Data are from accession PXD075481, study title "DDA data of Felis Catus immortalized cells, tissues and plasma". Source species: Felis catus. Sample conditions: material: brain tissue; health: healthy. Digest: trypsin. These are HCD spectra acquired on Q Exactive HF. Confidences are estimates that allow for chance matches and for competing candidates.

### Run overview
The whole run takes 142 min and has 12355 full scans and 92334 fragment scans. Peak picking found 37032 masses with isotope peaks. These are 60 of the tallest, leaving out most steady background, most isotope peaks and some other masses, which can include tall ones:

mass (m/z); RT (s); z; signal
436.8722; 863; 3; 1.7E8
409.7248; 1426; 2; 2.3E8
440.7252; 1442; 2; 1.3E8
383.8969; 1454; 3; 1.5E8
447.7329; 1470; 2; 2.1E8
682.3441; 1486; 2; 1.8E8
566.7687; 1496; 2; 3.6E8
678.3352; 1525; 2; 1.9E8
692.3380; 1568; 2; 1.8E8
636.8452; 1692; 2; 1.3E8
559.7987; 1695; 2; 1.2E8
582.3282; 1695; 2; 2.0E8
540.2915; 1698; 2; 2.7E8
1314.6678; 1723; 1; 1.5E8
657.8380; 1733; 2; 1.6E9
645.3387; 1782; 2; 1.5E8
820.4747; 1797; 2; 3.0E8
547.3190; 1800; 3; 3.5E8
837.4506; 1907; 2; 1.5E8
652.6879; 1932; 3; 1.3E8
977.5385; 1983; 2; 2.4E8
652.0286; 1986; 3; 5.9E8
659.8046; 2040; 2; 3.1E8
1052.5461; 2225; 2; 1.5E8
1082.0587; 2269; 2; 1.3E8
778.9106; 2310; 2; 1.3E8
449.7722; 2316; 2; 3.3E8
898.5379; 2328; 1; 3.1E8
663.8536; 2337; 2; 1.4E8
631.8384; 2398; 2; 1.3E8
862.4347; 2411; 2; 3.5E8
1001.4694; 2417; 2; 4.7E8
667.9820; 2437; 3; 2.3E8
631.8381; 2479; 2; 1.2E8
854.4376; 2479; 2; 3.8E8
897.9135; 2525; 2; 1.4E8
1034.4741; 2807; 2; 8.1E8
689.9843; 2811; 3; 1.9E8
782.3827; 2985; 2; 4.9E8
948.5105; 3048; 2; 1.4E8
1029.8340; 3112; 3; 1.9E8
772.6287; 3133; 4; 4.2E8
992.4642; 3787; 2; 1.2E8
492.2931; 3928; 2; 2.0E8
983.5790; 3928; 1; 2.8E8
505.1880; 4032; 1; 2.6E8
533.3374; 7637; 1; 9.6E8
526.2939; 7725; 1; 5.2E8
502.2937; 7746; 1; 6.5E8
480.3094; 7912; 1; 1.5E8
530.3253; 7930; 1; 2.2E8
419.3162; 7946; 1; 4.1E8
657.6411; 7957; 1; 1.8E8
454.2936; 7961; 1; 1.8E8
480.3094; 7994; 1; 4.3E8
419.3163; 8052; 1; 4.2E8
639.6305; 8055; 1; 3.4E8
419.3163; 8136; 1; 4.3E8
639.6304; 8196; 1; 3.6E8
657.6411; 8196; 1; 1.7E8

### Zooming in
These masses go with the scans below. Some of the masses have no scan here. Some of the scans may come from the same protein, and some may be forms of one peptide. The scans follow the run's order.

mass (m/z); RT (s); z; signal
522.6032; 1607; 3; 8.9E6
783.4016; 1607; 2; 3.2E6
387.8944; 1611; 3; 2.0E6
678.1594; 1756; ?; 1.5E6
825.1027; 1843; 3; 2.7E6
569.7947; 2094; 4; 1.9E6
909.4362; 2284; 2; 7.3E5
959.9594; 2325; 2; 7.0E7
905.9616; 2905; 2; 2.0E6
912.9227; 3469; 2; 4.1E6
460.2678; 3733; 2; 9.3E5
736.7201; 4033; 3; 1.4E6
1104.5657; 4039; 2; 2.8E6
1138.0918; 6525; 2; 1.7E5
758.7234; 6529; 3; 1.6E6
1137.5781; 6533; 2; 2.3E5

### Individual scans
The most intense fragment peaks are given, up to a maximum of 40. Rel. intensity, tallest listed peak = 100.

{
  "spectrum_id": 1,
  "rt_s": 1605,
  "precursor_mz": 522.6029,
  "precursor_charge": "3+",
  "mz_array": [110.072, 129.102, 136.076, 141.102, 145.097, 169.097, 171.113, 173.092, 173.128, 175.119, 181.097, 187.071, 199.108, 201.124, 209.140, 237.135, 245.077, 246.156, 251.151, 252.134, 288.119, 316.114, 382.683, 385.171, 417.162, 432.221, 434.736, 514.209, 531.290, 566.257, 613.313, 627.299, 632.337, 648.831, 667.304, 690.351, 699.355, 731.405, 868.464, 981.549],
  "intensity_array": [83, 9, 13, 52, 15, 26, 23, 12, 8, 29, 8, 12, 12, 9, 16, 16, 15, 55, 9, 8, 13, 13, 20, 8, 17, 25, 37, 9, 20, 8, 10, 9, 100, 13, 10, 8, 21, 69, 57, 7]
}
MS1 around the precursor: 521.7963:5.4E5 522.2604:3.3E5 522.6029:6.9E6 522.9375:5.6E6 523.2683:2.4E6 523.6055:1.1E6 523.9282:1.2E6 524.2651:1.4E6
Possible sequences:
- APTADEIHVTVGEAR 99%
From: Protein kinase C (PRKCG, A0ABI7YKQ7)
Explained peaks: 110.072 [H immonium]; 141.102 [a(2)]; 145.097 [int TA-CO]; 169.097 [b(2)]; 171.113 [int PT-CO]; 173.092 [int TA]; 173.128 [int VT-CO]; 175.119 [y(1)]; 181.097 [int PT-H2O]; 187.071 [int AD]; 199.108 [int PT]; 201.124 [int VT]; 209.140 [int HV-CO]; 237.135 [int HV]; 245.077 [int DE]; 246.156 [y(2)]; 251.151 [int IH]; 252.134 [b(3)-H2O]; 288.119 [int TAD]; 316.114 [int ADE]; 385.171 [int PTAD]; 417.162 [int TADE]; 432.221 [y(4)]; 434.736 [y(8)(2+)]; 531.290 [y(5)]; 613.313 [y(11)(2+)]; 627.299 [int PTADEI]; 632.337 [y(6)]; 648.831 [y(12)(2+)]; 690.351 [y(13)-H2O(2+)]; 699.355 [y(13)(2+)]; 731.405 [y(7)]; 868.464 [y(8)]; 981.549 [y(9)]

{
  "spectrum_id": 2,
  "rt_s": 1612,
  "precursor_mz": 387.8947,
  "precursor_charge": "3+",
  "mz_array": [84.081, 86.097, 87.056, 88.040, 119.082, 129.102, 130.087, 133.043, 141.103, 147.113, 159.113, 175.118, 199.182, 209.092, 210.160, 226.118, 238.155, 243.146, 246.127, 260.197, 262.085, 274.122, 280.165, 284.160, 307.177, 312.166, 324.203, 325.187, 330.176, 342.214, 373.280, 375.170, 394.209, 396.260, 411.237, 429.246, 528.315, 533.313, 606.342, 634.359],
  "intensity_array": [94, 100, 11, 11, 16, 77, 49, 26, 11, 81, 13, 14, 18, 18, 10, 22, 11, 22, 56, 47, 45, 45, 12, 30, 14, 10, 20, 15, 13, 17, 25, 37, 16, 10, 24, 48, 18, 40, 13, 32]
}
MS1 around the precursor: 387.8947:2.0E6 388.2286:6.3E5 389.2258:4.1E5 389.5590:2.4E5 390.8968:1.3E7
Possible sequences:
- NKVSVTC(cam)LIK 99%
From: IgG constant region (A0A291NHF4)
Explained peaks: 84.081 [K-NH3 immonium]; 86.097 [L/I immonium]; 87.056 [a(1)]; 129.102 [y(1)-H2O]; 130.087 [y(1)-NH3]; 133.043 [C(cam) immonium]; 147.113 [y(1)]; 226.118 [b(2)-NH3]; 243.146 [b(2)]; 246.127 [int C(cam)L-CO]; 260.197 [y(2)]; 262.085 [int TC(cam)]; 274.122 [int C(cam)L]; 324.203 [b(3)-H2O]; 325.187 [b(3)-NH3]; 342.214 [b(3)]; 373.280 [y(3)]; 375.170 [int TC(cam)L]; 411.237 [b(4)-H2O]; 429.246 [b(4)]; 528.315 [b(5)]; 533.313 [y(4)]; 634.359 [y(5)]

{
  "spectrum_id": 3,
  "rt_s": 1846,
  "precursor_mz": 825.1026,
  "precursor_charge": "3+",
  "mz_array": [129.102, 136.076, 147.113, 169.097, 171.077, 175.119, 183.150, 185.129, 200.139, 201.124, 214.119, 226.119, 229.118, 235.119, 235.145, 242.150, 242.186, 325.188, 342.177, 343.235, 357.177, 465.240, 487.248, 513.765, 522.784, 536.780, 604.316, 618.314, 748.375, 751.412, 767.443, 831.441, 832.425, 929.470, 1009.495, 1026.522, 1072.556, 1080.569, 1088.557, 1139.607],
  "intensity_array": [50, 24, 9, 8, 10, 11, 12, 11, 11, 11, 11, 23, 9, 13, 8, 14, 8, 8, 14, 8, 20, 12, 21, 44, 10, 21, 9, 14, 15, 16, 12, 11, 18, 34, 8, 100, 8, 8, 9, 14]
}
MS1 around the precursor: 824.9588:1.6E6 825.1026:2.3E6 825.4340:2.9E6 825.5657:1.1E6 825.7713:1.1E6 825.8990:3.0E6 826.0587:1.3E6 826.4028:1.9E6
Possible sequences:
- AKGQPHEPQVYVLPPAQEELSR 90%
From: IgG constant region (A0A291NHF4)
Explained peaks: 136.076 [Y immonium]; 169.097 [int PA]; 175.119 [y(1)]; 200.139 [b(2)]; 201.124 [int LS]; 226.119 [int QP]; 235.119 [int PH]; 325.188 [int PQV]; 465.240 [y(8)(2+)]; 487.248 [b(9)(2+)]; 513.765 [y(9)(2+)]; 536.780 [b(10)(2+)]; 618.314 [b(11)(2+)]; 748.375 [b(7)]; 832.425 [y(7)]; 929.470 [y(8)]; 1009.495 [y(9)-NH3]; 1026.522 [y(9)]; 1072.556 [b(10)]; 1139.607 [y(10)]

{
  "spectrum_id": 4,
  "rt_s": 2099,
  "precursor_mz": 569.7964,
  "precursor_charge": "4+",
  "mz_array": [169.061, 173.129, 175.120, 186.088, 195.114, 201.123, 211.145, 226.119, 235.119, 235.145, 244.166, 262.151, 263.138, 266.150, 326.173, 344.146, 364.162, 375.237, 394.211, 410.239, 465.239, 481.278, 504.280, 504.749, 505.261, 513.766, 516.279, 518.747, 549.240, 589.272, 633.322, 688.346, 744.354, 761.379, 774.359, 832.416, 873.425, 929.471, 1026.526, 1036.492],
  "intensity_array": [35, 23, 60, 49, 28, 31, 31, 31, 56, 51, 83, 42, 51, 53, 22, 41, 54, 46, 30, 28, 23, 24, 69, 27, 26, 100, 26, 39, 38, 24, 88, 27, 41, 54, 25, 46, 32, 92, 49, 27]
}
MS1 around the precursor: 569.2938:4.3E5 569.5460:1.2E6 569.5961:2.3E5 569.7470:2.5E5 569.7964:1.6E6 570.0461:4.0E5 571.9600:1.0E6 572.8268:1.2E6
Possible sequences:
- GQPHEPQVYVLPPAQEELSR with an M+2 precursor 99%
From: IgG constant region (A0A291NHF4)
Explained peaks: 169.061 [b(2)-NH3]; 173.129 [int LS-CO]; 175.120 [y(1)]; 186.088 [b(2)]; 195.114 [int PP]; 201.123 [int LS]; 211.145 [int LP]; 226.119 [int QP]; 235.119 [int PH]; 235.145 [int VY-CO]; 262.151 [y(2)]; 263.138 [int VY]; 266.150 [int PPA]; 364.162 [int PHE]; 375.237 [y(3)]; 394.211 [int PPAQ]; 465.239 [y(8)(2+)]; 504.280 [y(4)]; 513.766 [y(9)(2+)]; 518.747 [b(9)(2+)]; 549.240 [b(5)]; 589.272 [int PHEPQ]; 633.322 [y(5)]; 688.346 [int PHEPQV]; 744.354 [y(6)-NH3]; 761.379 [y(6)]; 774.359 [b(7)]; 832.416 [y(7)]; 873.425 [b(8)]; 929.471 [y(8)]; 1026.526 [y(9)]; 1036.492 [b(9)]

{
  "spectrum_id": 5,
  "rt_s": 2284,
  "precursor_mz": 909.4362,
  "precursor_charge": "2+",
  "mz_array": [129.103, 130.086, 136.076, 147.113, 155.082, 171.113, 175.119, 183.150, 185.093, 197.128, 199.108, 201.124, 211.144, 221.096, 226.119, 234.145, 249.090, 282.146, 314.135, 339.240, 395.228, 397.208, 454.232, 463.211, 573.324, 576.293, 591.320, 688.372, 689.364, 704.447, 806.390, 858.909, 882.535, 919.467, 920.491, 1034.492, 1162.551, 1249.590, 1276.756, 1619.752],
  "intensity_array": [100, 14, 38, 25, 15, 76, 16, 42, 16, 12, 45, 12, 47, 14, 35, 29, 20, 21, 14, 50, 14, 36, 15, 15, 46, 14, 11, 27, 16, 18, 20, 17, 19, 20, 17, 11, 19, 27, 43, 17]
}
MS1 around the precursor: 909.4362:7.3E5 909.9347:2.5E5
Possible sequences:
- TPPQLDSDGTYFVYSK 80%
- another sequence or form 20%
From: IgG constant region (A0A291NHF4), if the peptide is right
Explained peaks: 129.103 [y(1)-H2O]; 130.086 [y(1)-NH3]; 136.076 [Y immonium]; 147.113 [y(1)]; 171.113 [a(2)]; 199.108 [b(2)]; 234.145 [y(2)]; 397.208 [y(3)]; 454.232 [int PQLD]; 858.909 [y(15)(2+)]; 1619.752 [y(14)]

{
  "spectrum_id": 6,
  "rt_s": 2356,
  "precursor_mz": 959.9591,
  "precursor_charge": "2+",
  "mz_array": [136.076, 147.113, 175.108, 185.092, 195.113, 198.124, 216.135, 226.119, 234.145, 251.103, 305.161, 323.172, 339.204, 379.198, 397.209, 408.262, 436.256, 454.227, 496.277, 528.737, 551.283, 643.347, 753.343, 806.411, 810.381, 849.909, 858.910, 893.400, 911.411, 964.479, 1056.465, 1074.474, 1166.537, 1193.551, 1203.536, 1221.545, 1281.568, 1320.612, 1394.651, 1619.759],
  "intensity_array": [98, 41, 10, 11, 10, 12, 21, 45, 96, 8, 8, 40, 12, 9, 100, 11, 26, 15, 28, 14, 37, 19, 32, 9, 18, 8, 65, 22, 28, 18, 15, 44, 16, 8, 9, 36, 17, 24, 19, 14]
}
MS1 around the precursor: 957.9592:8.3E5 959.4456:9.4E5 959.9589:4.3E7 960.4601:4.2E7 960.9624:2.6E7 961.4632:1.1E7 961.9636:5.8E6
Possible sequences:
- TTPPQLDSDGTYFVYSK 99%
From: IgG constant region (A0A291NHF4)
Explained peaks: 136.076 [Y immonium]; 147.113 [y(1)]; 175.108 [a(2)]; 185.092 [b(2)-H2O]; 195.113 [int PP]; 198.124 [int PQ-CO]; 216.135 [y(2)-H2O]; 226.119 [int PQ]; 234.145 [y(2)]; 251.103 [int YS]; 323.172 [int PPQ]; 339.204 [int PQL]; 379.198 [b(4)-H2O]; 397.209 [b(4)]; 436.256 [int PPQL]; 454.227 [int PQLD]; 496.277 [y(4)]; 551.283 [int PPQLD]; 643.347 [y(5)]; 753.343 [y(13)-NH3(2+)]; 806.411 [y(6)]; 810.381 [y(14)(2+)]; 849.909 [y(15)-H2O(2+)]; 858.910 [y(15)(2+)]; 964.479 [y(8)]; 1166.537 [y(10)]; 1281.568 [y(11)]; 1394.651 [y(12)]; 1619.759 [y(14)]

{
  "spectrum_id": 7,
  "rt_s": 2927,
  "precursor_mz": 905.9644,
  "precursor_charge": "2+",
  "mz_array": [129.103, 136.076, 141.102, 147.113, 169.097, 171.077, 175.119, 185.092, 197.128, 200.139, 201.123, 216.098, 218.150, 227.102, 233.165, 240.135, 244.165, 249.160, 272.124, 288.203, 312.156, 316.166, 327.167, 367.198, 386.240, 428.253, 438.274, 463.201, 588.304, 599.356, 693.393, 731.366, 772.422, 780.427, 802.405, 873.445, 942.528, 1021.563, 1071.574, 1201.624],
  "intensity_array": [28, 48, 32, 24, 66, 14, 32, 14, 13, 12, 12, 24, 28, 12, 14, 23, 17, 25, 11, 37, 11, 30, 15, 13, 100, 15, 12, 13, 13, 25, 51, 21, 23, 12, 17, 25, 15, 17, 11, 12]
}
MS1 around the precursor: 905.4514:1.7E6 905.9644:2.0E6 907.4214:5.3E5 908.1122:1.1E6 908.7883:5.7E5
Possible sequences:
- LYPAFM(ox)EGIALSDPAAK with an M+1 precursor 90%
From: Active breakpoint cluster region-related protein (ABR, A0ABI8ANQ3)
Explained peaks: 129.103 [y(1)-H2O]; 136.076 [Y immonium]; 147.113 [y(1)]; 200.139 [y(2)-H2O]; 201.123 [y(2)-NH3]; 218.150 [y(2)]; 240.135 [int PAA]; 249.160 [a(2)]; 316.166 [int PAF]; 386.240 [y(4)]; 463.201 [int PAFM(ox)]; 588.304 [y(6)]; 772.422 [y(8)]; 942.528 [y(10)]; 1071.574 [y(11)]

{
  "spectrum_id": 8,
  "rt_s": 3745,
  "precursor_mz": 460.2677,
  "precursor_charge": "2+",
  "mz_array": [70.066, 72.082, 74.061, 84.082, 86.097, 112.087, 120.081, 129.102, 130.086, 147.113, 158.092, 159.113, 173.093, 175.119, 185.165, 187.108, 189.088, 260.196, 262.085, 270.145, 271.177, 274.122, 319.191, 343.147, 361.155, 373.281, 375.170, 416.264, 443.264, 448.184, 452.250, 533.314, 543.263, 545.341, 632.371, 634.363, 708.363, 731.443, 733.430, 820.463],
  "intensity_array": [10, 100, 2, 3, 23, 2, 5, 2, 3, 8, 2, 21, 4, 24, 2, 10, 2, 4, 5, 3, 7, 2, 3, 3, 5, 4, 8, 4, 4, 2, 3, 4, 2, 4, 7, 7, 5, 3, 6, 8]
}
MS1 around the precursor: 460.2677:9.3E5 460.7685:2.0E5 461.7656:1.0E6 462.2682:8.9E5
Relative to scan 2, this peptide measures about 242.14 Da lighter. Shared peaks include that scan's y(1), y(2), y(3), y(4) and y(5). Moved by the same mass: that scan's b(4) to 187.108 (b(2) here).
Possible sequences:
- VSVTC(cam)LIK 99%
From: IgG constant region (A0A291NHF4)
Explained peaks: 72.082 [V immonium]; 74.061 [T immonium]; 84.082 [K-NH3 immonium]; 86.097 [L/I immonium]; 129.102 [y(1)-H2O]; 130.086 [y(1)-NH3]; 147.113 [y(1)]; 159.113 [a(2)]; 187.108 [b(2)]; 260.196 [y(2)]; 262.085 [int TC(cam)]; 274.122 [int C(cam)L]; 343.147 [int VTC(cam)-H2O]; 361.155 [int VTC(cam)]; 373.281 [y(3)]; 375.170 [int TC(cam)L]; 448.184 [int SVTC(cam)]; 533.314 [y(4)]; 634.363 [y(5)]; 733.430 [y(6)]; 820.463 [y(7)]

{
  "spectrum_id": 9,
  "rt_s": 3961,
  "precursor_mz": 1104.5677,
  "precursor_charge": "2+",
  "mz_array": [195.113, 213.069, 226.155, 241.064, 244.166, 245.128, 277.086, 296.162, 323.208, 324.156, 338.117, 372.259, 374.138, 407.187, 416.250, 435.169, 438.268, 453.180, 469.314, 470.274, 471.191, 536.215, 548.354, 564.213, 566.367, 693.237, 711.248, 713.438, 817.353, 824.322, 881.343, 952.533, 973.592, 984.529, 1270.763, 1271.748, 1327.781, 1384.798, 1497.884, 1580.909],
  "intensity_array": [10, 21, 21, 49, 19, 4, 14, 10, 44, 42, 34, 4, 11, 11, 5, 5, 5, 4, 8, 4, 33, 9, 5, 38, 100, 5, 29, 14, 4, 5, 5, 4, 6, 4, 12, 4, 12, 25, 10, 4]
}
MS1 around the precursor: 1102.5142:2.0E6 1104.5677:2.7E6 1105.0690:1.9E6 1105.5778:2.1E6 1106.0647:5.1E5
Possible sequences:
- C(pyrocam)PPPEM(ox)LGGPSIFIFPPKPK 75%
- another sequence or form 25%
From: IgG constant region (A0A291NHF4), if the peptide is right
Explained peaks: 195.113 [int PP]; 213.069 [a(2)]; 226.155 [y(2)-H2O]; 241.064 [b(2)]; 244.166 [y(2)]; 245.128 [int FP]; 277.086 [int EM(ox)]; 323.208 [int PPK]; 324.156 [int PPE]; 338.117 [b(3)]; 372.259 [y(3)]; 374.138 [int PEM(ox)]; 435.169 [b(4)]; 469.314 [y(4)]; 470.274 [int FPPK]; 471.191 [int PPEM(ox)]; 536.215 [a(5)]; 564.213 [b(5)]; 566.367 [y(5)]; 693.237 [b(6)-H2O]; 711.248 [b(6)]; 713.438 [y(6)]; 817.353 [b(8)-CH4SO]; 952.533 [y(18)-CH4SO(2+)]; 973.592 [y(8)]; 984.529 [y(18)(2+)]; 1270.763 [y(11)]; 1327.781 [y(12)]; 1384.798 [y(13)]; 1497.884 [y(14)]

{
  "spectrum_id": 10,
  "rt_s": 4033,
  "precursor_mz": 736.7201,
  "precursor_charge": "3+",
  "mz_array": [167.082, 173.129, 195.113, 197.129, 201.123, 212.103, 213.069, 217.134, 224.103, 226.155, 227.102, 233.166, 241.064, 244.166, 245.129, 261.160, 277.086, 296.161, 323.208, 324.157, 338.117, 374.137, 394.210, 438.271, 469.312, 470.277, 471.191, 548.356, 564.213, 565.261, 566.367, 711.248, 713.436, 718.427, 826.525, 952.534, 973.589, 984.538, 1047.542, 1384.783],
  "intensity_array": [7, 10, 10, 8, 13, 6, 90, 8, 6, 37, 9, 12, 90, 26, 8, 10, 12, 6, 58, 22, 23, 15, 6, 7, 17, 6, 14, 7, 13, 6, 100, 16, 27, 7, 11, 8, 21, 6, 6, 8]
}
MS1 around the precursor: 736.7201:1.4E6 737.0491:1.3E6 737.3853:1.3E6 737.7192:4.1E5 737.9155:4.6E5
Possible sequences:
- C(pyrocam)PPPEM(ox)LGGPSIFIFPPKPK 70%
- another sequence or form 30%
From: IgG constant region (A0A291NHF4), if the peptide is right
Explained peaks: 173.129 [int SI-CO]; 195.113 [int PP]; 201.123 [int SI]; 212.103 [int GGP]; 213.069 [a(2)]; 217.134 [int FP-CO]; 226.155 [y(2)-H2O]; 227.102 [int PE]; 233.166 [int IF-CO]; 241.064 [b(2)]; 244.166 [y(2)]; 245.129 [int FP]; 261.160 [int IF]; 277.086 [int EM(ox)]; 323.208 [int PPK]; 324.157 [int PPE]; 338.117 [b(3)]; 374.137 [int PEM(ox)]; 469.312 [y(4)]; 470.277 [int FPPK]; 471.191 [int PPEM(ox)]; 564.213 [b(5)]; 566.367 [y(5)]; 711.248 [b(6)]; 713.436 [y(6)]; 826.525 [y(7)]; 952.534 [y(18)-CH4SO(2+)]; 973.589 [y(8)]; 984.538 [y(18)(2+)]

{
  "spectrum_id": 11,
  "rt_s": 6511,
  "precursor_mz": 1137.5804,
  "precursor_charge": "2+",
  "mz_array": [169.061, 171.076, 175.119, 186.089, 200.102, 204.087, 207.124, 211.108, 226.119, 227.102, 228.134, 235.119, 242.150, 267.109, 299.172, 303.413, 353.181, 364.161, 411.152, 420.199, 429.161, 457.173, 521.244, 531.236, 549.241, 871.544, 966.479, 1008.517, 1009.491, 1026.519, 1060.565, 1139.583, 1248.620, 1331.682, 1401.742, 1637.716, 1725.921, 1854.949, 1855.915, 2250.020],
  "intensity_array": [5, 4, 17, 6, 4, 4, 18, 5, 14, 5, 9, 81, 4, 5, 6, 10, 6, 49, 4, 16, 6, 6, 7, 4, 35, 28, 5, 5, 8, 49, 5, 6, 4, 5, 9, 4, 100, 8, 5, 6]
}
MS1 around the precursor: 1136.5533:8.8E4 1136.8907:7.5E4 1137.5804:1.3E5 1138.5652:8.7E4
Relative to scan 3, this peptide measures about 199.14 Da lighter. Shared peaks include that scan's y(1), y(9) and y(10). Shifted by that mass: that scan's b(7) to 549.241 (b(5) here).
Possible sequences:
- GQPHEPQVYVLPPAQEELSR 90%
From: IgG constant region (A0A291NHF4)
Explained peaks: 169.061 [b(2)-NH3]; 175.119 [y(1)]; 186.089 [b(2)]; 200.102 [int AQ]; 207.124 [int PH-CO]; 226.119 [int QP]; 227.102 [int EP]; 228.134 [int QV]; 235.119 [int PH]; 267.109 [int HE]; 364.161 [int PHE]; 420.199 [b(4)]; 521.244 [a(5)]; 531.236 [b(5)-H2O]; 549.241 [b(5)]; 1008.517 [y(9)-H2O]; 1009.491 [y(9)-NH3]; 1026.519 [y(9)]; 1139.583 [y(10)]; 1248.620 [b(11)]; 1401.742 [y(12)]; 1725.921 [y(15)]; 1854.949 [y(16)]

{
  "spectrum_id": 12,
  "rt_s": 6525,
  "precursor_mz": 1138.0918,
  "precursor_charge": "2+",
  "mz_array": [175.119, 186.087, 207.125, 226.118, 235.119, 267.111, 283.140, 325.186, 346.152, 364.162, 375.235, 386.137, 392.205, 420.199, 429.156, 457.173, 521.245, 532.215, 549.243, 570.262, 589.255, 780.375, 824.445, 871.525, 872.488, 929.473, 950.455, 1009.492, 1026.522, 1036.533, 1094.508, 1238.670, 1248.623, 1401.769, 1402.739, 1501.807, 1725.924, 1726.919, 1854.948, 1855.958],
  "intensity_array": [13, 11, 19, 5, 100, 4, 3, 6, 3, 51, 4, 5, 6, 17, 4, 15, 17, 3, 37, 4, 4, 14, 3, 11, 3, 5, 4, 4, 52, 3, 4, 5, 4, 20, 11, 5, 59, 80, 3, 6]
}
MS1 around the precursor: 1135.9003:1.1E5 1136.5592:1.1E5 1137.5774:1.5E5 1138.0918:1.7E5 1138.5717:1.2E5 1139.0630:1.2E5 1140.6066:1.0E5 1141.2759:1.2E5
Possible sequences:
- GQPHEPQVYVLPPAQEELSR with an M+1 precursor 90%
From: IgG constant region (A0A291NHF4)
Explained peaks: 175.119 [y(1)]; 186.087 [b(2)]; 283.140 [b(3)]; 325.186 [int PQV]; 346.152 [int PHE-H2O]; 364.162 [int PHE]; 375.235 [y(3)]; 392.205 [a(4)]; 420.199 [b(4)]; 521.245 [a(5)]; 532.215 [b(5)-NH3]; 549.243 [b(5)]; 929.473 [y(8)]; 950.455 [b(17)(2+)]; 1009.492 [y(9)-NH3]; 1026.522 [y(9)]; 1036.533 [y(18)-NH3(2+)]; 1238.670 [y(11)]; 1248.623 [b(11)]; 1725.924 [y(15)]; 1726.919 [y(15) iso1]; 1854.948 [y(16)]; 1855.958 [y(16) iso1]

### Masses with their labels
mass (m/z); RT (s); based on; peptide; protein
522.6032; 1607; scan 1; APTADEIHVTVGEAR; PRKCG
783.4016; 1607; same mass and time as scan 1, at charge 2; APTADEIHVTVGEAR; PRKCG
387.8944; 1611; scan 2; NKVSVTC(cam)LIK; IgG constant region (A0A291NHF4)
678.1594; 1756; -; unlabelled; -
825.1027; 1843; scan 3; AKGQPHEPQVYVLPPAQEELSR; IgG constant region (A0A291NHF4)
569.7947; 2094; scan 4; GQPHEPQVYVLPPAQEELSR with an M+2 precursor; IgG constant region (A0A291NHF4)
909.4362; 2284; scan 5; TPPQLDSDGTYFVYSK (uncertain); IgG constant region (A0A291NHF4), if the peptide is right
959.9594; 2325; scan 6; TTPPQLDSDGTYFVYSK; IgG constant region (A0A291NHF4)
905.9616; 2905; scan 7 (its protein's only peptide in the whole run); LYPAFM(ox)EGIALSDPAAK with an M+1 precursor; ABR (rests on one peptide)
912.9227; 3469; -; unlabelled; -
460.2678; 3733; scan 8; VSVTC(cam)LIK; IgG constant region (A0A291NHF4)
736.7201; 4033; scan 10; C(pyrocam)PPPEM(ox)LGGPSIFIFPPKPK (uncertain); IgG constant region (A0A291NHF4), if the peptide is right
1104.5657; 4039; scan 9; C(pyrocam)PPPEM(ox)LGGPSIFIFPPKPK (uncertain); IgG constant region (A0A291NHF4), if the peptide is right
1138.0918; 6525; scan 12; GQPHEPQVYVLPPAQEELSR with an M+1 precursor; IgG constant region (A0A291NHF4)
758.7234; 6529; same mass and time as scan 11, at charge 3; GQPHEPQVYVLPPAQEELSR; IgG constant region (A0A291NHF4)
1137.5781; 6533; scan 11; GQPHEPQVYVLPPAQEELSR; IgG constant region (A0A291NHF4)

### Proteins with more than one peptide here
- Scans 2, 3, 4, 6, 8, 11 and 12: 5 peptides of IgG constant region (A0A291NHF4). These scans cover residues 255-286 and 311-327 of its 365 residues. Scans 5, 9 and 10 may belong here too.